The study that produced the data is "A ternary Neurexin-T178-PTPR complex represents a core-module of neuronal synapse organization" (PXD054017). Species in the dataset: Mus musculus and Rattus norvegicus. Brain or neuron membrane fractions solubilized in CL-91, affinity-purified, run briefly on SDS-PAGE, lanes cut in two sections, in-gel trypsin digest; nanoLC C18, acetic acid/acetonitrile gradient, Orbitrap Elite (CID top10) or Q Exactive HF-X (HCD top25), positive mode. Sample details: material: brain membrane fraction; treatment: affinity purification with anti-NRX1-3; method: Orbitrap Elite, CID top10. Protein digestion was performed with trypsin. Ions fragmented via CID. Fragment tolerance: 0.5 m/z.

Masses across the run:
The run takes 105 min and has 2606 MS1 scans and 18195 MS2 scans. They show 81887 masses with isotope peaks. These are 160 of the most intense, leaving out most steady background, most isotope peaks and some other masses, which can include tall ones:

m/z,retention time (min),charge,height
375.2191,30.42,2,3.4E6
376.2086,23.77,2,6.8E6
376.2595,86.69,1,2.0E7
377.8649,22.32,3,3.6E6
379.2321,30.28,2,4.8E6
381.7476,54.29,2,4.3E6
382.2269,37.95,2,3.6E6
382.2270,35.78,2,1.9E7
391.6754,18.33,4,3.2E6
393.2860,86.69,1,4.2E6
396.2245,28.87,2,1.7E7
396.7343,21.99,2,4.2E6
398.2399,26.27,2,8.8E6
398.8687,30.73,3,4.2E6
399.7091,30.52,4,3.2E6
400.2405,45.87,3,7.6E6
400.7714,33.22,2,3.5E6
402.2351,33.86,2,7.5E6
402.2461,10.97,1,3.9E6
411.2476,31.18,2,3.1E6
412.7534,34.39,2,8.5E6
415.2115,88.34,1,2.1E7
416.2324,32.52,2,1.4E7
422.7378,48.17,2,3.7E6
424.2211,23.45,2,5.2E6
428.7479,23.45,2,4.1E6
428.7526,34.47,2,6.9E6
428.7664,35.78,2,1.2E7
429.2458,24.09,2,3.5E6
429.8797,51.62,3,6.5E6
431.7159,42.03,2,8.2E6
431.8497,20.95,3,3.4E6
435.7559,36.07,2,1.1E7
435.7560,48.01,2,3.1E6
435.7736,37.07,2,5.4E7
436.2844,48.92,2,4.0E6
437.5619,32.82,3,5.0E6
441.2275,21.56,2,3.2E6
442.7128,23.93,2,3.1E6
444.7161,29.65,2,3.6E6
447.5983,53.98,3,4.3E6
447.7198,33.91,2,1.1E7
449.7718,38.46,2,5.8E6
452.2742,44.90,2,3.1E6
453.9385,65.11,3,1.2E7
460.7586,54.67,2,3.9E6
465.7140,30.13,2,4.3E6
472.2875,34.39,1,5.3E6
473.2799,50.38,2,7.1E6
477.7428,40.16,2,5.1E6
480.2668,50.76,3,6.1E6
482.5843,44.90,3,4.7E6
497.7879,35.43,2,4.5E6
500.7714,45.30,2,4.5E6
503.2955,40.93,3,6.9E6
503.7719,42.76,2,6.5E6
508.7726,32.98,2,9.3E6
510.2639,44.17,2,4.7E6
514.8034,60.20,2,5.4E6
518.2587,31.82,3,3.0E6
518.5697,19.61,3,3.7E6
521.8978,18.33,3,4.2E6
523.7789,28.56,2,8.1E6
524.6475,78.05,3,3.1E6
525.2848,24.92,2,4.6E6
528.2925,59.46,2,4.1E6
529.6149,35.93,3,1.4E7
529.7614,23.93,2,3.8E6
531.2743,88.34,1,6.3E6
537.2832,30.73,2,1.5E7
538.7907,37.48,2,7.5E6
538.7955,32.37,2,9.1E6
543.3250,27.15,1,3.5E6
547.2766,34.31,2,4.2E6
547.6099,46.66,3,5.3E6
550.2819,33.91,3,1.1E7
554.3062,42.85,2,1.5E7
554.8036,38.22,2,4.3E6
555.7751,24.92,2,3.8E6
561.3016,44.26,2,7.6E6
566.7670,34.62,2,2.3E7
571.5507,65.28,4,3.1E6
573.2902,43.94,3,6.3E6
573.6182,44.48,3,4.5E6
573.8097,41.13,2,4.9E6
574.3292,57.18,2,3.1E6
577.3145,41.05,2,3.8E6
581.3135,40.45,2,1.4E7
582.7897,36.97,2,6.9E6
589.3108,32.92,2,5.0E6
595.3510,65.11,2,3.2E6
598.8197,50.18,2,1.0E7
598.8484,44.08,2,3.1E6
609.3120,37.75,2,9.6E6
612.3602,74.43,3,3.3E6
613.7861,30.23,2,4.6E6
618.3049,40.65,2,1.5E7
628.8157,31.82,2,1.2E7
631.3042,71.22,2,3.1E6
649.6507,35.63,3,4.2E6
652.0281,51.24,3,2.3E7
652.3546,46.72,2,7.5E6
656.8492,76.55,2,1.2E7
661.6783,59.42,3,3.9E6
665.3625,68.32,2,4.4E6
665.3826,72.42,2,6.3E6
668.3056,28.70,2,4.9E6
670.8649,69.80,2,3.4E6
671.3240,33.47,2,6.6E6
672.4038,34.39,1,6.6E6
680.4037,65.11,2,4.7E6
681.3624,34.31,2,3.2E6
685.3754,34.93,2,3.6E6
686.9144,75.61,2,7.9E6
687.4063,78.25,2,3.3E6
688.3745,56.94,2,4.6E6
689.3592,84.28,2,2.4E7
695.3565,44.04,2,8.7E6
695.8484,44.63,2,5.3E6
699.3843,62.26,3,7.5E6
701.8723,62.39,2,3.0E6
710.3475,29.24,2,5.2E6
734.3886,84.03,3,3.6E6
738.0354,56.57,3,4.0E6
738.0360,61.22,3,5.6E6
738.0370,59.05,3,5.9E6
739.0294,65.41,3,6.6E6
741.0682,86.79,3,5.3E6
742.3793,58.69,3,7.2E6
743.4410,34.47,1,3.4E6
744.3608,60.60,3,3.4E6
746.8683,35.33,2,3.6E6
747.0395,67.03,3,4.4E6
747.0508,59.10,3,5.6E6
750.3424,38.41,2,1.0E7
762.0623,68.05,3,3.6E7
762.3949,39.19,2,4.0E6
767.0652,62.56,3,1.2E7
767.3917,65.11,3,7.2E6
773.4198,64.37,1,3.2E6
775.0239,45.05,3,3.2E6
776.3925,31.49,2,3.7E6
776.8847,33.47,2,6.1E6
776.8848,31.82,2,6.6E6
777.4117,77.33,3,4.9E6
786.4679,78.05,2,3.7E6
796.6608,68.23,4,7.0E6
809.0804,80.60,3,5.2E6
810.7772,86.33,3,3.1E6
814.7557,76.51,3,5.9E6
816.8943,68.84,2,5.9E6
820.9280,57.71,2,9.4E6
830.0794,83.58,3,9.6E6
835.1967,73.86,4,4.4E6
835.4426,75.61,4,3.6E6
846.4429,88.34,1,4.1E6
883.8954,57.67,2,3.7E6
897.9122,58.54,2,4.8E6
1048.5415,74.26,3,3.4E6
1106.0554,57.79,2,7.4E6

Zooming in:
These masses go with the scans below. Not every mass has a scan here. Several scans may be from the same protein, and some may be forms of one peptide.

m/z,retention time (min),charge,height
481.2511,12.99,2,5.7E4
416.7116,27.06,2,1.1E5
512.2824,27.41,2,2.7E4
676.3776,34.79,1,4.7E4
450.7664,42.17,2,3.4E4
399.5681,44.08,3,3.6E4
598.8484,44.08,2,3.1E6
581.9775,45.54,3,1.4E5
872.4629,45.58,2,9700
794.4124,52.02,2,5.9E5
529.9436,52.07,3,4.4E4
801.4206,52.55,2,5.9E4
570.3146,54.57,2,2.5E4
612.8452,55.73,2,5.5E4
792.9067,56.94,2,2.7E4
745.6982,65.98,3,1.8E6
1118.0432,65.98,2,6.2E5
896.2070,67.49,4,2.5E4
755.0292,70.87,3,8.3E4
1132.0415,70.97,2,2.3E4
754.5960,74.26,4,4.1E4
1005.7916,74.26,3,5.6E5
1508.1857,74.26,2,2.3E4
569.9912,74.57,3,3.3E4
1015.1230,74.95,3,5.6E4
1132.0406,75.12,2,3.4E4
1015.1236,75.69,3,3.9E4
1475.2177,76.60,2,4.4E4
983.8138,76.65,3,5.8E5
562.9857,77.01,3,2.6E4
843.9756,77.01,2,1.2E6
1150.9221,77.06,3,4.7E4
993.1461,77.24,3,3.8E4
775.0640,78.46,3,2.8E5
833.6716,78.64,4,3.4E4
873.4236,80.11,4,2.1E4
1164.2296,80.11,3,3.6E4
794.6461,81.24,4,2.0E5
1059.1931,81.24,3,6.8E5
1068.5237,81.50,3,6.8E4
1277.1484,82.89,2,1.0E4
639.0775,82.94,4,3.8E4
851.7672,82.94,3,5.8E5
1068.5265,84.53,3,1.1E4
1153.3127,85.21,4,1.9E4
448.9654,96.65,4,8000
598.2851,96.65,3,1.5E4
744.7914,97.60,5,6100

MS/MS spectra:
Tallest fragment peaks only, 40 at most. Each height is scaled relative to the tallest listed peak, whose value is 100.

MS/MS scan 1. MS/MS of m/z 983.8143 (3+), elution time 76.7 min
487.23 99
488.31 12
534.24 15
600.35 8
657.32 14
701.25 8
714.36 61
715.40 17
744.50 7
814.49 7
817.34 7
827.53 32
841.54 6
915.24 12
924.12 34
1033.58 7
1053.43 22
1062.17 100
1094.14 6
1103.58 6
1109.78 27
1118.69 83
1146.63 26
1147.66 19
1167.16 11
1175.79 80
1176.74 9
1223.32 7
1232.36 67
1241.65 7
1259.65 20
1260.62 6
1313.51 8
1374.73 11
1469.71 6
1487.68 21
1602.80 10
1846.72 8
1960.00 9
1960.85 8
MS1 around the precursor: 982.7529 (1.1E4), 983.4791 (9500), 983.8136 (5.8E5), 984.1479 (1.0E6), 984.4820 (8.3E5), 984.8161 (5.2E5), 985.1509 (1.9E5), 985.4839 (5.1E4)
Peaks accounted for: y4+ 487.23; y4+ isotope 488.31; b5+ 534.24; y5+ 600.35; y6+ 657.32; y7+ 714.36; y7+ isotope 715.40; b14++ 744.50; b8+ 817.34; y8+ 827.53; b17-H2O++ 915.24; b17++ 924.12; b10+ 1033.58; b19-H2O++ or b19-NH3++ 1053.43; b19++ 1062.17; y10+ 1103.58; b20-H2O++ 1109.78; b20++ 1118.69; b11+ 1146.63; b11+ isotope 1147.66; b22++ 1175.79; b23-H2O++ 1223.32; b23++ 1232.36; b12-H2O+ 1241.65; b12+ 1259.65; b12+ isotope 1260.62; b13+ 1374.73; b14-H2O+ 1469.71; b14+ 1487.68; b15+ 1602.80; b17+ 1846.72; b18+ 1960.00; b18+ isotope 1960.85
Candidate peptides:
1) TPYTAPGESEILDLDDELYLGGLPENK 0.99
Source protein: Neurexin-1 (Nrxn1, Q9CS84)

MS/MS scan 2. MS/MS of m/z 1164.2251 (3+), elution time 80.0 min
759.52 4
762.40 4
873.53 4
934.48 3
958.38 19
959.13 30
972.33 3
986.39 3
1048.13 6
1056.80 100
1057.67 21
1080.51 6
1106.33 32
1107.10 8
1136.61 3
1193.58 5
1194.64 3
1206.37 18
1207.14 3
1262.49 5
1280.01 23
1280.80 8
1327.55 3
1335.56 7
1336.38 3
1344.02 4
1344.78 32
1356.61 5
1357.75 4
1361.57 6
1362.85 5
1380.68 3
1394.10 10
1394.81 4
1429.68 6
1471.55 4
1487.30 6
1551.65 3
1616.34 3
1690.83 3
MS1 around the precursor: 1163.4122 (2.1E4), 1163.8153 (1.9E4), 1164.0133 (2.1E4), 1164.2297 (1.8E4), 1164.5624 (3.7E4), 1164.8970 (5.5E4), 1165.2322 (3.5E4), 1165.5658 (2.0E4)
Peaks accounted for: y6+ 759.52; y17++ 958.38; y8+ 986.39; y19++ 1056.80; b9+ 1080.51; y20++ 1106.33; y10-H2O+ 1136.61; b10+ 1193.58; b10+ isotope 1194.64; y22++ 1206.37; y23++ 1280.01; y12+ 1356.61; y25++ 1394.10; y13+ 1471.55
Candidate peptides:
1) IFEEDAVEFISVPVPEFADSDPANIVHDFNK 0.99
Source protein: Integral membrane protein 2B (Itm2b, O89051)

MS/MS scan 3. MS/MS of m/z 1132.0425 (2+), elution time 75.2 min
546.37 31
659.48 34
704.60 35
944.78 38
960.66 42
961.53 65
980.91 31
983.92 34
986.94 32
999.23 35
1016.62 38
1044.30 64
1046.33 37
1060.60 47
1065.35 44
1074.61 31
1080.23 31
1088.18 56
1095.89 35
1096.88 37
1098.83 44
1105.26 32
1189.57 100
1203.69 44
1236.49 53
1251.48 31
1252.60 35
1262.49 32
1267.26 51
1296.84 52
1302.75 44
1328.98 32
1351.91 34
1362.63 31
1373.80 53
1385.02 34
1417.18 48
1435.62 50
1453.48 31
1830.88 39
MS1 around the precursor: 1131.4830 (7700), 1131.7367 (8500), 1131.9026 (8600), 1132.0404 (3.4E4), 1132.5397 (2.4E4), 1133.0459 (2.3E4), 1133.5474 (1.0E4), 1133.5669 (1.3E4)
Peaks accounted for: y5+ 546.37; y6+ 659.48; b9+ 961.53; y10+ 1060.60; b10+ 1074.61; y11+ 1189.57; b11+ 1203.69; y12+ 1302.75; y13+ 1373.80; b17+ 1830.88
Candidate peptides:
1) (fo)-FNVGTDDIAIEESNAIINDGK 0.40
Source protein: Neurexin-1 (Nrxn1, Q9CS84), if the peptide is right

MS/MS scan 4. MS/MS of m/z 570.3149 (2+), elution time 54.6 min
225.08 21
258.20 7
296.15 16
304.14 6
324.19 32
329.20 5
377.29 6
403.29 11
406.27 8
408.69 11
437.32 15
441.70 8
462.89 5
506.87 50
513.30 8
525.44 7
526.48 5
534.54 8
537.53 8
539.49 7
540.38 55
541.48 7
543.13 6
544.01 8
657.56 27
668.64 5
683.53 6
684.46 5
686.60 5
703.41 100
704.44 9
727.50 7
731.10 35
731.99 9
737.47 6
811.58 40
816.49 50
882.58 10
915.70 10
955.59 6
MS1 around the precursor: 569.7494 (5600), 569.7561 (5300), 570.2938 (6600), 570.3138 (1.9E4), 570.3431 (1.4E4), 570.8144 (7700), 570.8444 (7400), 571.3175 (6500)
Peaks accounted for: b2+ 225.08; a3+ 296.15; y2+ 304.14; b3+ 324.19; y3+ 403.29; y6++ 408.69; b4+ 437.32; y8++ 506.87; y4+ 540.38; y4+ isotope 541.48; y5+ 703.41; y5+ isotope 704.44; b6+ 737.47; y6+ 816.49; y7+ 915.70
Candidate peptides:
1) (fo)-VPVLYHVER 0.85
Source protein: Acyl-coenzyme A thioesterase 8 (Acot8, P58137)

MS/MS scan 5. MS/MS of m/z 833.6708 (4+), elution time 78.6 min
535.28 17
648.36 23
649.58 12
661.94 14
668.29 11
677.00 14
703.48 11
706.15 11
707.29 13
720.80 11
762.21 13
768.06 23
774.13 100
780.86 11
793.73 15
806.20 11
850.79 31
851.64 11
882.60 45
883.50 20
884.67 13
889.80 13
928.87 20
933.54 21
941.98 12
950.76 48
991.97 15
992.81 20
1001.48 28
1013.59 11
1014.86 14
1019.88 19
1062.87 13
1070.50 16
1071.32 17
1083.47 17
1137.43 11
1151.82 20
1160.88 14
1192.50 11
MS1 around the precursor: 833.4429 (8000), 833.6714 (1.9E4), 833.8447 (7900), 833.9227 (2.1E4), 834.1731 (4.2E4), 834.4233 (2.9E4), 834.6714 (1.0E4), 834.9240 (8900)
Peaks accounted for: y4+ 535.28; y5+ 648.36; b21+++ 774.13; b15++ 850.79; y7+ 882.60; y7+ isotope 883.50; b17++ 950.76; y8+ 1013.59; y9+ 1070.50
Candidate peptides:
1) RYLSSVPSNFIGHLQSLTFNGMAYIDLC(cam)K 0.90
Source protein: Neurexin-1 (Nrxn1, Q9CS84)

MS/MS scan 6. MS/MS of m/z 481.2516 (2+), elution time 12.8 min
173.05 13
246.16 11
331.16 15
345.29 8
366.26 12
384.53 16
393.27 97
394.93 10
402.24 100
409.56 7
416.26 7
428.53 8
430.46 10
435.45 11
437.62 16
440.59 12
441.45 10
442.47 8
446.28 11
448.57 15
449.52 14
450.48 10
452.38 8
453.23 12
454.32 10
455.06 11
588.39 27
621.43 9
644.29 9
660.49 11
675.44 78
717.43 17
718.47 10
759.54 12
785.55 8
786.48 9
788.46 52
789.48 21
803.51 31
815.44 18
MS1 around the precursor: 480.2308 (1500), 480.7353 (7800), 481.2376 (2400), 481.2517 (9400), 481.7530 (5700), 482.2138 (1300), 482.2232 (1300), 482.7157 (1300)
Peaks accounted for: b3+ 246.16; y3+ 331.16; y5+ 588.39; b9+ 815.44
Candidate peptides:
1) SSAAGKESPK 0.60
2) SASAGKESPK 0.30
Source protein: Cyclin-dependent kinase 14 (Cdk14, A0A8I6A7V5, Rattus norvegicus), if the peptide is right

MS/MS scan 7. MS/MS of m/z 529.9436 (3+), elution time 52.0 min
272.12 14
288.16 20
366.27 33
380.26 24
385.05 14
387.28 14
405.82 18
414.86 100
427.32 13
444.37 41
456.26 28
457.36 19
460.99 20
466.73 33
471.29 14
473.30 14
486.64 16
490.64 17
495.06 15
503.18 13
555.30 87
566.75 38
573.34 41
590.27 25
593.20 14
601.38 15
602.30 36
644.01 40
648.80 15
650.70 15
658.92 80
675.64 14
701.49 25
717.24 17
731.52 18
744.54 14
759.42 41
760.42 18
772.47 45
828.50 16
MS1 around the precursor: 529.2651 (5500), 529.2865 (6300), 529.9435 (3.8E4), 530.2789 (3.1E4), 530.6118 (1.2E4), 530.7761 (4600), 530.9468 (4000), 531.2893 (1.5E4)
Peaks accounted for: b3+ 272.12; y2+ 288.16; y3+ 387.28; y4-NH3+ 427.32; y4+ or b9++ 444.37; b5+ 456.26; y8++ 466.73; b6+ 555.30; y10++ 566.75; y5+ 573.34; b12++ 601.38; y11++ 602.30; y12++ 658.92; y6+ 701.49; y7+ 772.47
Candidate peptides:
1) DGVLAVTC(cam)AQEGVIR 0.99
Source protein: Acyl-coenzyme A thioesterase 8 (Acot8, P58137)

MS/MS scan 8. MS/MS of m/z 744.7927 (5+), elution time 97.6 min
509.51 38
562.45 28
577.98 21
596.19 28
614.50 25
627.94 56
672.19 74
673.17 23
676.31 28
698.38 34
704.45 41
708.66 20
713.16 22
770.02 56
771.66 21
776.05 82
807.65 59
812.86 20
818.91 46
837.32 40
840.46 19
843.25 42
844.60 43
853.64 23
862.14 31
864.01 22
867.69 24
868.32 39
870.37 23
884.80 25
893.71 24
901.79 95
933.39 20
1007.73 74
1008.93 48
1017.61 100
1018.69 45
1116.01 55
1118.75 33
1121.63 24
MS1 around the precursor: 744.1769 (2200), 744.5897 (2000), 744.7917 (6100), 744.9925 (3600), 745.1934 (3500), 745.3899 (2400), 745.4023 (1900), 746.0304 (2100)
Peaks accounted for: y9++ 509.51; b16+++ 596.19; b18+++ 672.19; y6+ 704.45; b21+++ 776.05; b14++ 807.65; b15++ 843.25; y15++ 853.64; b16++ 893.71; b24+++ 901.79; b18++ 1007.73; y9+ 1017.61; y9+ isotope 1018.69; y10+ 1118.75; b30+++ 1121.63
Candidate peptides:
1) MKIHGVVAFKC(cam)ENVATLDPITFETPESFISLPK at M+1 0.90
Source protein: Neurexin-1 (Nrxn1, Q9CS84)

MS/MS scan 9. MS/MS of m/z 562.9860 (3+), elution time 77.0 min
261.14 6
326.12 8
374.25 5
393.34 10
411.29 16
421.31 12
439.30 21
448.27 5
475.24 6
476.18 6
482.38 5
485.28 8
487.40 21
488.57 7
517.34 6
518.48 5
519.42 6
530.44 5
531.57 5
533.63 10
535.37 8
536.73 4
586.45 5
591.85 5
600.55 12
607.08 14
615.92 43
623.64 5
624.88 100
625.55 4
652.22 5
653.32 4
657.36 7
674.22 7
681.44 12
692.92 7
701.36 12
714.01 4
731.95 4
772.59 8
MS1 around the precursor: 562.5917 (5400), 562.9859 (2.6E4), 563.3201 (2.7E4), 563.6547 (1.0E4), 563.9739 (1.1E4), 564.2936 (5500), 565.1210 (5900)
Peaks accounted for: y3+ 261.14; b3+ 326.12; y4+ 374.25; a4+ 411.29; b4-H2O+ 421.31; b4+ 439.30; y5+ 487.40; y5+ isotope 488.57; b5+ 586.45; y6+ 600.55; y12-H2O++ 615.92; y12++ 624.88; y13++ 681.44; y7+ 701.36; y14++ 731.95; y8+ 772.59
Candidate peptides:
1) (pyro)-QLTIFNSQATIIIGGK 0.99
Source protein: Neurexin-1 (Nrxn1, Q9CS84)

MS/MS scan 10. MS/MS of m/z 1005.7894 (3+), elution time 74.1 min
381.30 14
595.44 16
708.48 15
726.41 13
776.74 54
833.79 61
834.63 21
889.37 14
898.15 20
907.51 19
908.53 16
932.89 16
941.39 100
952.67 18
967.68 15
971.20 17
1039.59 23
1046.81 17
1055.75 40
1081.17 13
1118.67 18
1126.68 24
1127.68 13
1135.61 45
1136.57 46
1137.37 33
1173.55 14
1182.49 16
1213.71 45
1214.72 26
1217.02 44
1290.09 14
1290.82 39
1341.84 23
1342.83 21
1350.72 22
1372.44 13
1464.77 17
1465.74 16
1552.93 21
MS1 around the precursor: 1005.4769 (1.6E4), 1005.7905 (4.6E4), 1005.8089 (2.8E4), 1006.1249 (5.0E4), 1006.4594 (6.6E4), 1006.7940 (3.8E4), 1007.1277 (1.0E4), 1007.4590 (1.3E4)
Peaks accounted for: y3+ 381.30; y5+ 595.44; y6+ 708.48; b6-H2O+ 726.41; y14++ 776.74; y15++ 833.79; b7+ 907.51; y17++ 941.39; y8+ 952.67; y9+ 1039.59; b19-H2O++ 1081.17; y10+ 1126.68; y10+ isotope 1127.68; b9+ 1135.61; y20++ 1136.57; y11+ 1213.71; y11+ isotope 1214.72; y21++ 1217.02; y22++ 1290.09; y12+ 1341.84; y12+ isotope 1342.83; b11+ 1350.72; b12+ 1464.77; b12+ isotope 1465.74
Candidate peptides:
1) GSEYFC(cam)YDLSQNPIQSSSDEITLSFK 0.99
Source protein: Neurexin-1 (Nrxn1, Q9CS84)

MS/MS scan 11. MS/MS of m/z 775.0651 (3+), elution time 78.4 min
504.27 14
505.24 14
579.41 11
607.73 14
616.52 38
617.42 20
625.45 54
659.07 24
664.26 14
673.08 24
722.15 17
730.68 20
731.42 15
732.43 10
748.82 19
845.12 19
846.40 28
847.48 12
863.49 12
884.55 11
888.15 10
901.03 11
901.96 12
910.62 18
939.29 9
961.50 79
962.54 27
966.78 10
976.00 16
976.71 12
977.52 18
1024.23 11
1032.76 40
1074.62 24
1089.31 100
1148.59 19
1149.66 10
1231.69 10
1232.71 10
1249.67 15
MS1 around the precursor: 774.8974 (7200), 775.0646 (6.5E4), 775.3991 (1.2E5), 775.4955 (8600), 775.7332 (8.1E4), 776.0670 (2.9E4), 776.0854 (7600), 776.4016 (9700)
Peaks accounted for: y4+ 504.27; y10-H2O++ 616.52; y5+ 617.42; y10++ 625.45; b15-H2O++ 845.12; b16++ 910.62; b9+ 961.50; b9+ isotope 962.54; b10+ 1074.62; y10-H2O+ 1231.69; y10+ 1249.67
Candidate peptides:
1) EKTSLADDTLKLEN(deam)M(ox)LSELR 0.50
Source protein: Dystonin (Dst, A0A8I5ZQD4, Rattus norvegicus), if the peptide is right

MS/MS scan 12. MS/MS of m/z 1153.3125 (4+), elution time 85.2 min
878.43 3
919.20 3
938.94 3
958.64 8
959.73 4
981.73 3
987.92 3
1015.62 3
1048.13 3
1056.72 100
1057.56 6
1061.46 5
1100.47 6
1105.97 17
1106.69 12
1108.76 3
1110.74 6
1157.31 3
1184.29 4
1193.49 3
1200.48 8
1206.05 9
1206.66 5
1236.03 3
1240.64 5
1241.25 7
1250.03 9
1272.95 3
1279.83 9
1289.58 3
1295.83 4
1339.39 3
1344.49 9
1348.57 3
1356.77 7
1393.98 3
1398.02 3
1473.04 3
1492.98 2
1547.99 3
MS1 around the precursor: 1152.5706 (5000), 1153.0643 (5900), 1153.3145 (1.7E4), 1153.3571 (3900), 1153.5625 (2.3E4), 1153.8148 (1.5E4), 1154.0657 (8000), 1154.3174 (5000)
Peaks accounted for: y17++ 958.64; y19++ 1056.72; y20++ 1105.97; b20++ 1200.48; y22++ 1206.05; b21++ 1250.03; y23++ 1279.83; y24++ 1344.49; y12+ 1356.77; y25++ 1393.98
Candidate peptides:
1) YQTIEEN(deam)IKIFEEDAVEFISVPVPEFADSDPANIVHDFNK 0.45
2) YQTIEENIKIFEEDAVEFISVPVPEFADSDPANIVHDFNK at M+1 0.25
3) YQ(deam)TIEENIKIFEEDAVEFISVPVPEFADSDPANIVHDFNK 0.10
Source protein: Integral membrane protein 2B (Itm2b, O89051), if the peptide is right

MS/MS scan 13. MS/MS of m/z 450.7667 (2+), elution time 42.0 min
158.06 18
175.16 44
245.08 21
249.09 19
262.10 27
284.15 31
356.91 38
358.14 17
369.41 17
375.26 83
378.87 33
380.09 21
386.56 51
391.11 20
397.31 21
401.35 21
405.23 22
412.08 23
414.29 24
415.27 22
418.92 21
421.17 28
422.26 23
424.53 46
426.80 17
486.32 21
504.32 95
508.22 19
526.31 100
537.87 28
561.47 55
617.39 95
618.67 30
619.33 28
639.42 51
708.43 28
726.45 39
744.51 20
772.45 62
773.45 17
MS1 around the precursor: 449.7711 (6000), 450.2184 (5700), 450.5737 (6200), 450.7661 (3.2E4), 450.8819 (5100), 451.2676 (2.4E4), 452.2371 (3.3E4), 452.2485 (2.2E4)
Peaks accounted for: y1+ 175.16; y2+ 262.10; b2+ 284.15; a3+ 369.41; y3+ 375.26; b3+ 397.31; y4-H2O+ 486.32; y4+ 504.32; b4-H2O+ 508.22; b4+ 526.31; y5+ 617.39; b5+ 639.42; b6-H2O+ 708.43; b6+ 726.45; y6+ 773.45
Candidate peptides:
1) (fo)-VRIEISR 0.45
2) (fo)-VRLELSR 0.45
Source protein: Neurexin-1 (Nrxn1, Q9CS84) (or a close relative)

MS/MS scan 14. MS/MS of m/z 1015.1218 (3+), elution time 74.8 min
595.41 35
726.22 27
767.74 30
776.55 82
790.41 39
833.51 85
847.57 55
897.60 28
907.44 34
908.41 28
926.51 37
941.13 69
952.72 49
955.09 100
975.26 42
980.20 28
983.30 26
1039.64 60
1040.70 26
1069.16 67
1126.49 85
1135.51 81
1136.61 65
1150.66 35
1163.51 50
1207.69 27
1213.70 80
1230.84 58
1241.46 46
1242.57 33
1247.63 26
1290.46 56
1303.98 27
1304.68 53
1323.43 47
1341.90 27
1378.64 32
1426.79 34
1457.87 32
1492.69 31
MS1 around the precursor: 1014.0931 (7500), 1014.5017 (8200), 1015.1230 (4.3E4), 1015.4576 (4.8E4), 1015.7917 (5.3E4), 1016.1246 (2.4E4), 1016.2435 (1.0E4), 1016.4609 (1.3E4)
Against scan 10, this peptide measures about 28.00 Da heavier. Recurring here: that scan's b9+, y5+, y8+, y9+, y11+, y12+, y14++ and y15++. Moved by the same mass, divided by the ion's charge: that scan's b11+ to 1378.64, b12+ to 1492.69, y17++ to 955.09, y20++ to 1150.66, y21++ to 1230.84.
Peaks accounted for: y5+ 595.41; b6-H2O+ 726.22; y14++ 776.55; y15++ 833.51; y16++ 897.60; b7+ 907.44; y8+ 952.72; y17++ 955.09; y9+ 1039.64; y9+ isotope 1040.70; y19++ 1069.16; b9+ 1135.51; b9+ isotope 1136.61; y20++ 1150.66; y11+ 1213.70; y21++ 1230.84; y22++ 1303.98; y12+ 1341.90; b11+ 1378.64; b12+ 1492.69
Candidate peptides:
1) GSEYFC(cam)YDLS(fo)QNPIQSSSDEITLSFK 0.75
Source protein: Neurexin-1 (Nrxn1, Q9CS84), if the peptide is right

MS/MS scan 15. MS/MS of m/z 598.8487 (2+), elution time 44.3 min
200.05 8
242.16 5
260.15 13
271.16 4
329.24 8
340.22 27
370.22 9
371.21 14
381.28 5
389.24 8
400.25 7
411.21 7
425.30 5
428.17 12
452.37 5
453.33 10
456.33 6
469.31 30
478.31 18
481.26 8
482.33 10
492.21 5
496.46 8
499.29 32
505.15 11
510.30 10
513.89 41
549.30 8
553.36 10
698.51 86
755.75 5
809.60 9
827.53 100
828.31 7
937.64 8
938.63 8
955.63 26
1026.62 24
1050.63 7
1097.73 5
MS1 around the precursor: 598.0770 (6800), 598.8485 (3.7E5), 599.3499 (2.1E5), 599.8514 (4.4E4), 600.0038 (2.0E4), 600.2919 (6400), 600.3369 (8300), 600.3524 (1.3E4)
Peaks accounted for: b3+ 242.16; y2+ 260.15; b4+ 370.22; y3-H2O+ 371.21; y3+ 389.24; y8-H2O++ 469.31; y8++ 478.31; b5-H2O+ 481.26; b5-NH3+ 482.33; b5+ 499.29; y9++ 513.89; y10++ 549.30; y6+ 698.51; y7-H2O+ 809.60; y7+ 827.53; y8-NH3+ 938.63; y8+ 955.63; y9+ 1026.62; b10+ 1050.63; y10+ 1097.73
Candidate peptides:
1) VAAQEVPIEIK 0.98
Source protein: Acyl-coenzyme A thioesterase 8 (Acot8, P58137)

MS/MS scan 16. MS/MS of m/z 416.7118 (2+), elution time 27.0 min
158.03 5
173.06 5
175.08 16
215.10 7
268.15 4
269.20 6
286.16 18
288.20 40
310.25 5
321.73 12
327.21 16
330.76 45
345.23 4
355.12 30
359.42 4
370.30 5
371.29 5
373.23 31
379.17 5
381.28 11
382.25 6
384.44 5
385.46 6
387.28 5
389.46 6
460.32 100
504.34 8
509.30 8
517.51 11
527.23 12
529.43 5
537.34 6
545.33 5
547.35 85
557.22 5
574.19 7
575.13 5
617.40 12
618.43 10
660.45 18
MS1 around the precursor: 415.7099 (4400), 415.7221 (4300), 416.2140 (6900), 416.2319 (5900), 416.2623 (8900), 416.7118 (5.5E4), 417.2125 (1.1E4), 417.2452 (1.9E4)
Peaks accounted for: b2+ 173.06; y1+ 175.08; b3-H2O+ 268.15; b3+ 286.16; y2+ 288.20; y6-H2O++ 321.73; y6++ 330.76; a4+ 345.23; b4-H2O+ 355.12; b4+ 373.23; y4+ 460.32; b6-H2O+ 527.23; b6+ 545.33; y5+ 547.35; y6+ 660.45
Candidate peptides:
1) GDLSGDLR 0.99
Source protein: Acyl-coenzyme A thioesterase 8 (Acot8, P58137)

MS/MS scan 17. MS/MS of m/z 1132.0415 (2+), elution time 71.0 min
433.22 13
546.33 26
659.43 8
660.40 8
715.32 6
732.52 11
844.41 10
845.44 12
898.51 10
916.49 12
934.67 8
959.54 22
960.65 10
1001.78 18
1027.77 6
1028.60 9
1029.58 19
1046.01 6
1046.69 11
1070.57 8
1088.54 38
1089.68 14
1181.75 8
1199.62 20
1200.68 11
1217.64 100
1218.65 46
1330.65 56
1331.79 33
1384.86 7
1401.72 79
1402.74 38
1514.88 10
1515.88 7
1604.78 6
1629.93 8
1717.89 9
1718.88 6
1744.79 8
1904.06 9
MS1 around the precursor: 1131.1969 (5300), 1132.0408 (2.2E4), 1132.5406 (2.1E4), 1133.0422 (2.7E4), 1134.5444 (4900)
Peaks accounted for: y4+ 433.22; y5+ 546.33; y6+ 659.43; b8-H2O+ or y8+ 844.41; b8-NH3+ 845.44; b9-NH3+ 916.49; y9+ 959.54; y9+ isotope 960.65; y19++ 1001.78; b10-H2O+ 1028.60; b10-NH3+ 1029.58; b10+ 1046.69; y10-H2O+ 1070.57; y10+ 1088.54; y10+ isotope 1089.68; y11-H2O+ 1199.62; y11-H2O+ isotope 1200.68; y11+ 1217.64; y11+ isotope 1218.65; y12+ 1330.65; y12+ isotope 1331.79; y13-NH3+ 1384.86; y13+ 1401.72; y13+ isotope 1402.74; y14+ 1514.88; y14+ isotope 1515.88; b15+ 1604.78; y15+ 1629.93; b16+ 1717.89; b16+ isotope 1718.88; y16+ 1744.79
Candidate peptides:
1) FNVGTDDIAIEES(fo)NAIINDGK 0.85
Source protein: Neurexin-1 (Nrxn1, Q9CS84)

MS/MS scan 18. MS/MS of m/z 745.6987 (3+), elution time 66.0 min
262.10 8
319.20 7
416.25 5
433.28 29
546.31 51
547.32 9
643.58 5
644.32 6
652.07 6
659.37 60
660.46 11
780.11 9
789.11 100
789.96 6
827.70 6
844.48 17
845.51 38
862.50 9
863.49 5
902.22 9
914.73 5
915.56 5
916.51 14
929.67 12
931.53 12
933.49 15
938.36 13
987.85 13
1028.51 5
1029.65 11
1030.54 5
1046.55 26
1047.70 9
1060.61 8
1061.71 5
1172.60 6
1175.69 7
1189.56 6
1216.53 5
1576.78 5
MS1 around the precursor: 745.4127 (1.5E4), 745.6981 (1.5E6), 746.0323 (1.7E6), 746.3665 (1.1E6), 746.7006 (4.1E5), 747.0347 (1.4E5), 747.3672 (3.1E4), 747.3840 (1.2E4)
Relative to scan 17, the neutral mass is about 27.99 Da lighter. The peaks in common include scan 17's b10+, y4+, y5+ and y6+. Shifted by that mass, divided by the ion's charge: scan 17's b15+ to 1576.78, y9+ to 931.53, y10+ to 1060.61, y11+ to 1189.56, y19++ to 987.85.
Peaks accounted for: b2+ 262.10; y3+ 319.20; y4-NH3+ 416.25; y4+ 433.28; y5+ 546.31; y5+ isotope 547.32; y12++ 652.07; y6+ 659.37; y6+ isotope 660.46; b15-H2O++ 780.11; b15++ 789.11; y8+ 844.48; b16++ 845.51; b8+ 862.50; b8+ isotope 863.49; b17++ 902.22; b9-H2O+ 915.56; b9-NH3+ 916.51; y9+ 931.53; b9+ 933.49; y18++ 938.36; y19++ 987.85; b10-H2O+ 1028.51; b10+ 1046.55; b10+ isotope 1047.70; y10+ 1060.61; y10+ isotope 1061.71; y11-NH3+ 1172.60; b11+ 1175.69; y11+ 1189.56; b15+ 1576.78
Candidate peptides:
1) FNVGTDDIAIEESNAIINDGK 0.99
Source protein: Neurexin-1 (Nrxn1, Q9CS84)

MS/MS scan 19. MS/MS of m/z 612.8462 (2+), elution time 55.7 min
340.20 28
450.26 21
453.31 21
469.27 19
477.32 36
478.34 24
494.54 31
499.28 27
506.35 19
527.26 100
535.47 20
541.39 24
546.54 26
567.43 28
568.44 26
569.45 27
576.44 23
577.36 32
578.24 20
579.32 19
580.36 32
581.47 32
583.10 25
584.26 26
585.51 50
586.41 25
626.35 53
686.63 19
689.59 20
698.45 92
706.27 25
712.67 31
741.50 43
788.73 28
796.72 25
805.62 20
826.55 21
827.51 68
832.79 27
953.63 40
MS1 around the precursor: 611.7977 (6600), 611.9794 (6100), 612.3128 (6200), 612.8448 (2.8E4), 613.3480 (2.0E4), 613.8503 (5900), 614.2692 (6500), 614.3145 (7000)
Peaks accounted for: b5+ 527.26; b6+ 626.35; y6+ 698.45; b7-NH3+ 706.27; y7+ 827.51
Candidate peptides:
1) (fo)-VAAQEVPIEIK 0.40
Source protein: Acyl-coenzyme A thioesterase 8 (Acot8, P58137), if the peptide is right

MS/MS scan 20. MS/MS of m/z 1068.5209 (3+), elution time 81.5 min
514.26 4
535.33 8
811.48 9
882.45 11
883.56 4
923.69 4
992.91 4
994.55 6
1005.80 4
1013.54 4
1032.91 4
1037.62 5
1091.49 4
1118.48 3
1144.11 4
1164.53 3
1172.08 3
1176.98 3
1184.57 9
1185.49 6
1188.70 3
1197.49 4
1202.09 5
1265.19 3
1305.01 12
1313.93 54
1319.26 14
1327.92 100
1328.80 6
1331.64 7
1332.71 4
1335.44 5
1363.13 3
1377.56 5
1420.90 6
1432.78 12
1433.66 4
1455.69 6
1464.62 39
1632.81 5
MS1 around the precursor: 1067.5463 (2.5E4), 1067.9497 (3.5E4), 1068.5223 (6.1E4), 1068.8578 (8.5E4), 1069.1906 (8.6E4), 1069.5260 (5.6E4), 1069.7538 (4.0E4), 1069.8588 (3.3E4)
Peaks accounted for: y4+ 535.33; y6+ 811.48; y7+ 882.45; y7+ isotope 883.56; y8+ 1013.54; b10-H2O+ 1118.48; y20++ 1164.53; y10+ 1184.57; y10+ isotope 1185.49; y22++ 1265.19; y23-H2O++ or y23-NH3++ 1305.01; y23++ 1313.93; y11+ 1331.64; y11+ isotope 1332.71; b24++ 1335.44; y24++ 1363.13; y25++ 1420.90; y12+ 1432.78; y12+ isotope 1433.66; y26++ 1464.62; y14+ 1632.81
Candidate peptides:
1) YLSS(fo)VPSNFIGHLQSLTFNGMAYIDLC(cam)K 0.40
2) YLS(fo)SVPSNFIGHLQSLTFNGMAYIDLC(cam)K 0.25
3) (fo)-YLSSVPSNFIGHLQSLTFNGMAYIDLC(cam)K 0.20
Source protein: Neurexin-1 (Nrxn1, Q9CS84)

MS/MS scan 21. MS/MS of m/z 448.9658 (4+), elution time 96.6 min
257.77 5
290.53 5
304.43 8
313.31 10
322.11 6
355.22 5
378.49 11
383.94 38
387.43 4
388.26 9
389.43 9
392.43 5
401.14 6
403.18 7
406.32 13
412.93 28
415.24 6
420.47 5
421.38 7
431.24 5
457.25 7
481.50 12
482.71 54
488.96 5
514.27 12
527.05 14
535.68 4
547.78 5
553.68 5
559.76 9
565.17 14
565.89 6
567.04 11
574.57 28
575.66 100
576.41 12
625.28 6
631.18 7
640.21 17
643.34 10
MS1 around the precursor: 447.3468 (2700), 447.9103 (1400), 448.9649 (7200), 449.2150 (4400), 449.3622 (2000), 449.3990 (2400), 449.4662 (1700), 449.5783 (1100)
Peaks accounted for: b7-H2O++ 406.32; b7++ 415.24; b4+ 457.25; y7++ 482.71; b5+ 514.27; y4+ or b9++ 565.17; y8++ 575.66; b6-H2O+ 625.28; y9++ 640.21; b6+ 643.34
Candidate peptides:
1) KVNDGEWYHVDFQR 0.90
Source protein: Neurexin-1 (Nrxn1, Q9CS84)

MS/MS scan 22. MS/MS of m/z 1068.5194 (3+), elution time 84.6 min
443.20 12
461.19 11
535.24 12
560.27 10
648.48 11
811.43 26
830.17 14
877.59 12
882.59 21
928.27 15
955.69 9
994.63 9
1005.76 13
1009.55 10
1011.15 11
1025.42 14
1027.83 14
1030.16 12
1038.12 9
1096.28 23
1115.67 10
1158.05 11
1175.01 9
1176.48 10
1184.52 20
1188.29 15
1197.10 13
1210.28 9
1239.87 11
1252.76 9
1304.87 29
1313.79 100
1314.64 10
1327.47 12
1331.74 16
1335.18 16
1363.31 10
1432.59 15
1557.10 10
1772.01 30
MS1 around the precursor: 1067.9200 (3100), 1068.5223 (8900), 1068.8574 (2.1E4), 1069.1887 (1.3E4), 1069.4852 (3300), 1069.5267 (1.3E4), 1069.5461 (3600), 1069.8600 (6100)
Peaks accounted for: b4-H2O+ 461.19; y4+ 535.24; b5-H2O+ 560.27; y5+ 648.48; y6+ 811.43; b15++ 830.17; b16-H2O++ 877.59; y7+ 882.59; b20++ 1096.28; b11-NH3+ 1176.48; y10+ 1184.52; b22-H2O++ 1188.29; b22++ 1197.10; y23-H2O++ 1304.87; y23++ 1313.79; y11+ 1331.74; b24++ 1335.18; y24++ 1363.31; y12+ 1432.59; b16+ 1772.01
Candidate peptides:
1) YLS(fo)SVPSNFIGHLQSLTFNGMAYIDLC(cam)K 0.15
2) YLSS(fo)VPSNFIGHLQSLTFNGMAYIDLC(cam)K 0.15
3) (fo)-YLSSVPSNFIGHLQSLTFNGMAYIDLC(cam)K 0.10
Source protein: Neurexin-1 (Nrxn1, Q9CS84), if the peptide is right

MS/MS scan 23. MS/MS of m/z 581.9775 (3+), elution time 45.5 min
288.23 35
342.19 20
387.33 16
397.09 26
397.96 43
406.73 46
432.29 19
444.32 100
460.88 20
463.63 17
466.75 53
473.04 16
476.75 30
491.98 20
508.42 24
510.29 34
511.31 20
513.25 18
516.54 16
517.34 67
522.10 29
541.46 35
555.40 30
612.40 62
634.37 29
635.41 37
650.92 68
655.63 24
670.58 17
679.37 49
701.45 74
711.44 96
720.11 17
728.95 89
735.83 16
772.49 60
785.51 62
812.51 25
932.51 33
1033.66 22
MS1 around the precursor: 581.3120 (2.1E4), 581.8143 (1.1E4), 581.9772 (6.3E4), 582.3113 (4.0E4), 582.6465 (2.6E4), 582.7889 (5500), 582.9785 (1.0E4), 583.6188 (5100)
Relative to scan 7, the neutral mass is about 156.10 Da heavier. Recurring here: that scan's y2+, y3+, y6+, y7+ and y8++. Shifted by that mass, divided by the ion's charge: scan 7's b5+ to 612.40 (b6+ here), b6+ to 711.44 (b7+ here), b12++ to 679.37 (b13++ here).
Peaks accounted for: y2+ 288.23; y3+ 387.33; b8-H2O++ 397.96; b8++ 406.73; y4+ 444.32; y8++ 466.75; y9-H2O++ 508.42; y9++ 517.34; b5+ 541.46; b6+ 612.40; b12++ 650.92; b13-H2O++ 670.58; b13++ 679.37; y6+ 701.45; b7+ 711.44; b14-H2O++ 720.11; b14++ 728.95; y7+ 772.49; b15++ 785.51; b8+ 812.51; y8+ 932.51; y9+ 1033.66
Candidate peptides:
1) RDGVLAVTC(cam)AQEGVIR 0.99
Source protein: Acyl-coenzyme A thioesterase 8 (Acot8, P58137)

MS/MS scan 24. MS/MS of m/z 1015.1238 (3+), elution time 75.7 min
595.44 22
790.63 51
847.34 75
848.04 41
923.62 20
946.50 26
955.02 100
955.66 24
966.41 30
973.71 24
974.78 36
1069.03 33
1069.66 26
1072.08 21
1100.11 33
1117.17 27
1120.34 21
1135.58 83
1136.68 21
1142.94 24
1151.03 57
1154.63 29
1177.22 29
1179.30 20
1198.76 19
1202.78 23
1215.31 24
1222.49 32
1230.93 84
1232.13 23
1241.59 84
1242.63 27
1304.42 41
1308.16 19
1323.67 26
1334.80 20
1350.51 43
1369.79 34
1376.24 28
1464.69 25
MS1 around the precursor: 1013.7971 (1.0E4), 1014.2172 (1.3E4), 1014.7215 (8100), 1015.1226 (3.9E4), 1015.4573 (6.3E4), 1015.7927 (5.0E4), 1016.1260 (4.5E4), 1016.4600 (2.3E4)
Peaks accounted for: y5+ 595.44; y14++ 790.63; y15++ 847.34; y17++ 955.02; y19++ 1069.03; b9+ 1135.58; b9+ isotope 1136.68; y20++ 1151.03; y10+ 1154.63; b10+ 1222.49; y21++ 1230.93; y11+ 1241.59; y11+ isotope 1242.63; y22++ 1304.42; b11+ 1350.51; y12+ 1369.79; b12+ 1464.69
Candidate peptides:
1) GSEYFC(cam)YDLSQNPIQSS(fo)SDEITLSFK 0.15
2) GSEYFC(cam)YDLSQNPIQSSS(fo)DEITLSFK 0.15
Source protein: Neurexin-1 (Nrxn1, Q9CS84), if the peptide is right

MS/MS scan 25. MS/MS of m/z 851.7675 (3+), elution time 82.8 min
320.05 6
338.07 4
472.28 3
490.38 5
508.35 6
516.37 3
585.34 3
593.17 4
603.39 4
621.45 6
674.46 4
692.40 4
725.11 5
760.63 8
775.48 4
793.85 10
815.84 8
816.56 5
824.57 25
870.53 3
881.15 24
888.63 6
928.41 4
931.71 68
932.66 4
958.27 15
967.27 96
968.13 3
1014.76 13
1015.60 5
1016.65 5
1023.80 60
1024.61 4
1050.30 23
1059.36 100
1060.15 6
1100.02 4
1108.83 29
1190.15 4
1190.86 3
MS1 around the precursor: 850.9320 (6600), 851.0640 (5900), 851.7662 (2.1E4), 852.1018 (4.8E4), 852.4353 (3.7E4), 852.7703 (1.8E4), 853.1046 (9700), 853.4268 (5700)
Peaks accounted for: b5-H2O+ 490.38; b5+ 508.35; b6-H2O+ 603.39; b6+ 621.45; b7-H2O+ 674.46; b7+ 692.40; y11++ 725.11; y12++ 760.63; b8-H2O+ 775.48; y13++ 824.57; y14++ 881.15; b9-H2O+ 888.63; y15++ 931.71; y16-H2O++ 958.27; y16++ 967.27; y17-H2O++ 1014.76; y17++ 1023.80; y18-H2O++ 1050.30; y18++ 1059.36; y19++ 1108.83; y20++ 1190.15
Candidate peptides:
1) SSYVALATLQAYTSMHLFFQFK 0.99
Source protein: Neurexin-1 (Nrxn1, Q9CS84)

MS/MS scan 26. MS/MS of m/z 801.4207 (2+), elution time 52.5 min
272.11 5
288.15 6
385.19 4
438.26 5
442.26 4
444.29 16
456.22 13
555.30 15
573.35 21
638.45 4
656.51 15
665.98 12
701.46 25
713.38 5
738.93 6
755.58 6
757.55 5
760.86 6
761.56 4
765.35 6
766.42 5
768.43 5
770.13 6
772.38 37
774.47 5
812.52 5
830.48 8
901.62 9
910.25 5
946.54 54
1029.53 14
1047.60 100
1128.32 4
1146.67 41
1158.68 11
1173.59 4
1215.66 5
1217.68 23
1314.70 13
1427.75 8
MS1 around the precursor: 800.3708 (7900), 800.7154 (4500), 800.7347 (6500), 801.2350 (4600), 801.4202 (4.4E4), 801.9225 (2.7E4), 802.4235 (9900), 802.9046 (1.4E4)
Relative to scan 7, this peptide measures about 14.02 Da heavier. Recurring here: scan 7's b3+, b5+, b6+, y2+, y5+, y6+ and y7+. Moved by the same mass, divided by the ion's charge: scan 7's y12++ to 665.98.
Peaks accounted for: b3+ 272.11; y2+ 288.15; b4+ 385.19; b5-H2O+ 438.26; y4+ 444.29; b5+ 456.22; b6+ 555.30; y5+ 573.35; b7-H2O+ 638.45; b7+ 656.51; y12++ 665.98; y6+ 701.46; y7-NH3+ 755.58; y7+ 772.38; b8-H2O+ 812.52; b8+ 830.48; b9+ 901.62; y8+ 946.54; b10+ 1029.53; y9+ 1047.60; y10+ 1146.67; b11+ 1158.68; b12+ 1215.66; y11+ 1217.68; b13+ 1314.70; b14+ 1427.75
Candidate peptides:
1) DGVLAVTC(pam)AQEGVIR 0.90
Source protein: Acyl-coenzyme A thioesterase 8 (Acot8, P58137)

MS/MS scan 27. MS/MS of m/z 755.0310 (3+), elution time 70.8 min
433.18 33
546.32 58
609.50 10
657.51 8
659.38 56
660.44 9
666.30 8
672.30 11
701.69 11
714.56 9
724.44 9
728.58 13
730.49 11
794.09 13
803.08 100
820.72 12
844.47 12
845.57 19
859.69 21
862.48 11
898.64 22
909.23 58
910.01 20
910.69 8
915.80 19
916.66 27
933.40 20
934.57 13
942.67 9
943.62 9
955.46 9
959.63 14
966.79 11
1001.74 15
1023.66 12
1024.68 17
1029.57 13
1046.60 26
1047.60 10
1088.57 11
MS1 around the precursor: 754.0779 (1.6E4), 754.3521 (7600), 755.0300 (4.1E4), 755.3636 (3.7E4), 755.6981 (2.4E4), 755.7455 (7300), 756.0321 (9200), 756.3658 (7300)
The same neutral mass as scan 17, in a different charge state and at about the same time. Recurring here: that scan's b10+, y4+, y5+, y6+, y9+, y10+ and y19++.
Peaks accounted for: y4+ 433.18; y5+ 546.32; y11++ 609.50; y6+ 659.38; y6+ isotope 660.44; y12++ 666.30; y7+ 730.49; b15-H2O++ 794.09; b15++ 803.08; y8+ 844.47; b16++ 859.69; b8+ 862.48; b9+ 933.40; b9+ isotope 934.57; y9+ 959.63; y19++ 1001.74; b10+ 1046.60; b10+ isotope 1047.60; y10+ 1088.57
Candidate peptides:
1) FNVGTDDIAIEES(fo)NAIINDGK 0.90
Source protein: Neurexin-1 (Nrxn1, Q9CS84)

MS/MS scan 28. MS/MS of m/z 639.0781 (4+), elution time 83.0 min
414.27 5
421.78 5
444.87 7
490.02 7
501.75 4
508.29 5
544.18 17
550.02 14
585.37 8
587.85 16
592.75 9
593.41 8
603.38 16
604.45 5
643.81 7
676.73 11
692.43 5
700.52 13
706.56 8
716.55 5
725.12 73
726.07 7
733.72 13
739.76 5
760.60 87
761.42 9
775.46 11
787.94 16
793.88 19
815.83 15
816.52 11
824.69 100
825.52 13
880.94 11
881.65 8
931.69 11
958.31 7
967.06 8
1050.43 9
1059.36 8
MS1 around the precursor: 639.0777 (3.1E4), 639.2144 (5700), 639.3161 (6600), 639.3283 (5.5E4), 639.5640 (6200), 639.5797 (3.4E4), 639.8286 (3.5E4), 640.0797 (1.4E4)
Same neutral mass as scan 25, at another charge and at about the same time. The peaks in common include scan 25's b7+, y11++, y12++, y13++, y14++, y15++, y16++ and y18++.
Peaks accounted for: b5+ 508.29; y14+++ 587.85; y9++ 592.75; b6-H2O+ 603.38; b6-H2O+ isotope 604.45; b7+ 692.43; y18+++ 706.56; y11++ 725.12; y12++ 760.60; b8-H2O+ 775.46; y13++ 824.69; y14++ 880.94; y15++ 931.69; y16++ 967.06; y18++ 1059.36
Candidate peptides:
1) SSYVALATLQAYTSMHLFFQFK 0.99
Source protein: Neurexin-1 (Nrxn1, Q9CS84)

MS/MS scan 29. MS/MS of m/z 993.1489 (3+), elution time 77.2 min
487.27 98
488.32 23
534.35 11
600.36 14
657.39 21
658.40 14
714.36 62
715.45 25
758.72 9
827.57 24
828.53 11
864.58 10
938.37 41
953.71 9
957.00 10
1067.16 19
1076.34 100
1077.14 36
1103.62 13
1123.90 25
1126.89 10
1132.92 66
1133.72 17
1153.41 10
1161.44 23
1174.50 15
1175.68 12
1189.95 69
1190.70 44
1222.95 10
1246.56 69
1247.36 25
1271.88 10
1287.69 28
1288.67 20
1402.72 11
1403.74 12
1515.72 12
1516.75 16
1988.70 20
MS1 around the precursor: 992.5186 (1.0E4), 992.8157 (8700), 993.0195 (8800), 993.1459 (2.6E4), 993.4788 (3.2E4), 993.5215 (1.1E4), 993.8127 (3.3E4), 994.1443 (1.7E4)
Peaks accounted for: y4+ 487.27; y4+ isotope 488.32; a5+ 534.35; y5+ 600.36; y6+ 657.39; y7+ 714.36; y7+ isotope 715.45; b14++ 758.72; y8+ 827.57; y8+ isotope 828.53; b16-H2O++ 864.58; b17++ 938.37; y19++ or b19-H2O++ 1067.16; b19++ 1076.34; y10+ 1103.62; b20++ 1132.92; b21++ 1161.44; b11+ 1174.50; b11+ isotope 1175.68; b22++ 1189.95; b23++ 1246.56; b12+ 1287.69; b12+ isotope 1288.67; b13+ 1402.72; b13+ isotope 1403.74; b14+ 1515.72
Candidate peptides:
1) (fo)-TPYTAPGESEILDLDDELYLGGLPENK 0.15
2) TPYTAPGES(fo)EILDLDDELYLGGLPENK 0.10
3) T(fo)PYTAPGESEILDLDDELYLGGLPENK 0.05
4) TPYT(fo)APGESEILDLDDELYLGGLPENK 0.05
Source protein: Neurexin-1 (Nrxn1, Q9CS84), if the peptide is right

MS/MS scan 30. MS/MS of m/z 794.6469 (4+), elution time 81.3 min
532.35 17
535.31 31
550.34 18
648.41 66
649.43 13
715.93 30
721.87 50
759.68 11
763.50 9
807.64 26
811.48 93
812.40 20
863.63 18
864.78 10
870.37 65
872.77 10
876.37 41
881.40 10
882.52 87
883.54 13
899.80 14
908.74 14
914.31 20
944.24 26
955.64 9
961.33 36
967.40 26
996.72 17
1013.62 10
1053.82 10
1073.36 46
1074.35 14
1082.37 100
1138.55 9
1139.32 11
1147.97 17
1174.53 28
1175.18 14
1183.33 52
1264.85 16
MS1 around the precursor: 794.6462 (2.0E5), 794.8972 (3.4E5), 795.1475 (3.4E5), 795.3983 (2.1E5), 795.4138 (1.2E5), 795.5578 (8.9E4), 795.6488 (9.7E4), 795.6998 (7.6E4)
Against scan 5, the neutral mass is about 156.10 Da lighter. Recurring here: scan 5's y4+, y5+, y7+ and y8+. Moved by the same mass, divided by the ion's charge: scan 5's b17++ to 872.77 (b16++ here).
Peaks accounted for: b5-H2O+ 532.35; y4+ 535.31; b5+ 550.34; y5+ 648.41; y5+ isotope 649.43; b14-H2O++ 763.50; y6+ 811.48; y6+ isotope 812.40; b16-H2O++ 863.63; b16++ 872.77; y23+++ 876.37; y7+ 882.52; y7+ isotope 883.54; y26+++ 967.40; b18++ 996.72; y8+ 1013.62; b19++ 1053.82; b20++ 1082.37; b21++ 1147.97; b22++ 1183.33; b23++ 1264.85
Candidate peptides:
1) YLSSVPSNFIGHLQSLTFNGMAYIDLC(cam)K 0.90
Source protein: Neurexin-1 (Nrxn1, Q9CS84)

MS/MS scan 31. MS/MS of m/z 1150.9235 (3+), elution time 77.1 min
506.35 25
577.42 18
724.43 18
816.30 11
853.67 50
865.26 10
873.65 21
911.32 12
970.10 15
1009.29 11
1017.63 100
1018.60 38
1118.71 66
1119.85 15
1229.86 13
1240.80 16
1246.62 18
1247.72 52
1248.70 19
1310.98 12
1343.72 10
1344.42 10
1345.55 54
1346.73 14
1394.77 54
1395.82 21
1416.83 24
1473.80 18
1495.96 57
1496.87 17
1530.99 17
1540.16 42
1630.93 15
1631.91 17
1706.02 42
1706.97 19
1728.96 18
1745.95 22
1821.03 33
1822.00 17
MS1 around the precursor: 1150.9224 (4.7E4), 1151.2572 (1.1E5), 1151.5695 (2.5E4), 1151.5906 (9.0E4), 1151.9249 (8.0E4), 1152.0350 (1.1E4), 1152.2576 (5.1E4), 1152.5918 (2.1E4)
Peaks accounted for: b5+ 506.35; b6+ 577.42; b7+ 724.43; b15++ 816.30; y15++ 853.67; b16++ 873.65; y16++ 911.32; y18-H2O++ 1009.29; y9+ 1017.63; y9+ isotope 1018.60; y10+ 1118.71; y10+ isotope 1119.85; b11+ 1246.62; y11+ 1247.72; y11+ isotope 1248.70; b12+ 1345.55; b12+ isotope 1346.73; y12+ 1394.77; y12+ isotope 1395.82; b13+ 1416.83; y13+ 1495.96; y13+ isotope 1496.87; b15+ 1630.93; b15+ isotope 1631.91; y15+ 1706.02; y15+ isotope 1706.97; b16+ 1745.95; y16+ 1821.03; y16+ isotope 1822.00
Candidate peptides:
1) IHGVVAFKC(triox)ENVATLDPITFETPESFISLPK 0.25
Source protein: Neurexin-1 (Nrxn1, Q9CS84), if the peptide is right

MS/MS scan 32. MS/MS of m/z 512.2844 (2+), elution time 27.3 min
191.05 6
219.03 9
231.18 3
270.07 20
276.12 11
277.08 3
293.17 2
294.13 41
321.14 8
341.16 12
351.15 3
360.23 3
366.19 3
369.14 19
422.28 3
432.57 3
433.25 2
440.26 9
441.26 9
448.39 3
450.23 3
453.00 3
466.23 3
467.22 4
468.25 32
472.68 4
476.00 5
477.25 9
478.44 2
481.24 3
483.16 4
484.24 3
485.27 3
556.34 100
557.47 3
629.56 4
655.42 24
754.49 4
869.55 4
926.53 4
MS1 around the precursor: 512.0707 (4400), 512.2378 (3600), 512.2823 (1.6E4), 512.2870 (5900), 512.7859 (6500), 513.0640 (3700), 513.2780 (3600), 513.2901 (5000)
Peaks accounted for: b3+ 270.07; a4+ 341.16; b4-H2O+ 351.15; y3+ 360.23; b4+ 369.14; a5+ 440.26; b5-H2O+ 450.23; b5+ 468.25; y5+ 556.34; y5+ isotope 557.47; y6+ 655.42; y7+ 754.49; y8+ 869.55; y9+ 926.53
Candidate peptides:
1) PGDVVPVGQR 0.99
Source protein: Integral membrane protein 2B (Itm2b, O89051)

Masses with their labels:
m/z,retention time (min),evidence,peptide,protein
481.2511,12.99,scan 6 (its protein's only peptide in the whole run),SSAAGKESPK (uncertain),"Cdk14, if the peptide is right (rests on one peptide)"
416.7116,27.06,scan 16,GDLSGDLR,Acot8
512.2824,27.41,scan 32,PGDVVPVGQR,Itm2b
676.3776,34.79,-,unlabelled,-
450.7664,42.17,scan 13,(fo)-VRIEISR (I or L uncertain),Nrxn1 (or a close relative)
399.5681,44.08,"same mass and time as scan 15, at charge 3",VAAQEVPIEIK,Acot8
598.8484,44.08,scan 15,VAAQEVPIEIK,Acot8
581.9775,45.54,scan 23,RDGVLAVTC(cam)AQEGVIR,Acot8
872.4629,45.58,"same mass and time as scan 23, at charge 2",RDGVLAVTC(cam)AQEGVIR,Acot8
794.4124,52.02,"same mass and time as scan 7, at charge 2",DGVLAVTC(cam)AQEGVIR,Acot8
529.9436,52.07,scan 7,DGVLAVTC(cam)AQEGVIR,Acot8
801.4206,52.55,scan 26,DGVLAVTC(pam)AQEGVIR,Acot8
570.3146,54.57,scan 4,(fo)-VPVLYHVER,Acot8
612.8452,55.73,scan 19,(fo)-VAAQEVPIEIK (only a guess),"Acot8, if the peptide is right"
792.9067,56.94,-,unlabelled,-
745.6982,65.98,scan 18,FNVGTDDIAIEESNAIINDGK,Nrxn1
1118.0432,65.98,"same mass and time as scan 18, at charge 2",FNVGTDDIAIEESNAIINDGK,Nrxn1
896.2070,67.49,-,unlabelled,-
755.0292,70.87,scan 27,FNVGTDDIAIEES(fo)NAIINDGK,Nrxn1
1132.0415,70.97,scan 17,FNVGTDDIAIEES(fo)NAIINDGK,Nrxn1
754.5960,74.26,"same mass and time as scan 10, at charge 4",GSEYFC(cam)YDLSQNPIQSSSDEITLSFK,Nrxn1
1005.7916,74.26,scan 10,GSEYFC(cam)YDLSQNPIQSSSDEITLSFK,Nrxn1
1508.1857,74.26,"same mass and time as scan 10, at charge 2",GSEYFC(cam)YDLSQNPIQSSSDEITLSFK,Nrxn1
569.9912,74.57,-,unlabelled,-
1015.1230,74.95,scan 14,GSEYFC(cam)YDLS(fo)QNPIQSSSDEITLSFK (uncertain),"Nrxn1, if the peptide is right"
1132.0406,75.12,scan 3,(fo)-FNVGTDDIAIEESNAIINDGK (only a guess),"Nrxn1, if the peptide is right"
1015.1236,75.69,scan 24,GSEYFC(cam)YDLSQNPIQSS(fo)SDEITLSFK (only a guess),"Nrxn1, if the peptide is right"
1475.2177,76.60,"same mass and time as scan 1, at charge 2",TPYTAPGESEILDLDDELYLGGLPENK,Nrxn1
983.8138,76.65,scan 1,TPYTAPGESEILDLDDELYLGGLPENK,Nrxn1
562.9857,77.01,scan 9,(pyro)-QLTIFNSQATIIIGGK,Nrxn1
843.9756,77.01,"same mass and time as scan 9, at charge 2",(pyro)-QLTIFNSQATIIIGGK,Nrxn1
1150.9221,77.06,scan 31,IHGVVAFKC(triox)ENVATLDPITFETPESFISLPK (only a guess),"Nrxn1, if the peptide is right"
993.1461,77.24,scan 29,(fo)-TPYTAPGESEILDLDDELYLGGLPENK (only a guess),"Nrxn1, if the peptide is right"
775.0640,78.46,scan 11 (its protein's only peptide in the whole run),EKTSLADDTLKLEN(deam)M(ox)LSELR (uncertain),"Dst, if the peptide is right (rests on one peptide)"
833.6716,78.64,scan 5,RYLSSVPSNFIGHLQSLTFNGMAYIDLC(cam)K,Nrxn1
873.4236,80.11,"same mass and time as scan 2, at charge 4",IFEEDAVEFISVPVPEFADSDPANIVHDFNK,Itm2b
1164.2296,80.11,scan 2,IFEEDAVEFISVPVPEFADSDPANIVHDFNK,Itm2b
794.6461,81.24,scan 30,YLSSVPSNFIGHLQSLTFNGMAYIDLC(cam)K,Nrxn1
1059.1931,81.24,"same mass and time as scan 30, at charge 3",YLSSVPSNFIGHLQSLTFNGMAYIDLC(cam)K,Nrxn1
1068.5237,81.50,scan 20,YLSS(fo)VPSNFIGHLQSLTFNGMAYIDLC(cam)K (site uncertain),Nrxn1
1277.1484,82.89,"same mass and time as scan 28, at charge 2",SSYVALATLQAYTSMHLFFQFK,Nrxn1
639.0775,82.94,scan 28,SSYVALATLQAYTSMHLFFQFK,Nrxn1
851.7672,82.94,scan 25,SSYVALATLQAYTSMHLFFQFK,Nrxn1
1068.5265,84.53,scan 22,YLS(fo)SVPSNFIGHLQSLTFNGMAYIDLC(cam)K (only a guess),"Nrxn1, if the peptide is right"
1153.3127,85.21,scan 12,YQTIEEN(deam)IKIFEEDAVEFISVPVPEFADSDPANIVHDFNK (only a guess),"Itm2b, if the peptide is right"
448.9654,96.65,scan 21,KVNDGEWYHVDFQR,Nrxn1
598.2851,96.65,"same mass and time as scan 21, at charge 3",KVNDGEWYHVDFQR,Nrxn1
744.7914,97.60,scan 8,MKIHGVVAFKC(cam)ENVATLDPITFETPESFISLPK at M+1,Nrxn1

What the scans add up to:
- Scans 1, 5, 8, 9, 10, 13, 17, 18, 20, 21, 25, 27, 28 and 30: 10 peptides of Neurexin-1 (Nrxn1, Q9CS84). These scans cover residues 288-313, 455-461, 470-502, 576-589, 603-629, 863-891, 920-941, 1198-1218 and 1279-1294 of its 1514 residues. 1 of the peptides could also come from a close relative. Scans 3, 14, 22, 24, 29 and 31 may belong here too.
- Scans 2 and 32: 2 peptides of Integral membrane protein 2B (Itm2b, O89051). These scans cover residues 41-50 and 121-151 of its 266 residues. Scan 12 may belong here too.
- Scans 4, 7, 15, 16, 23 and 26: 5 peptides of Acyl-coenzyme A thioesterase 8 (Acot8, P58137). These scans cover residues 17-24, 93-101, 179-189 and 295-310 of its 320 residues. Scan 19 may belong here too.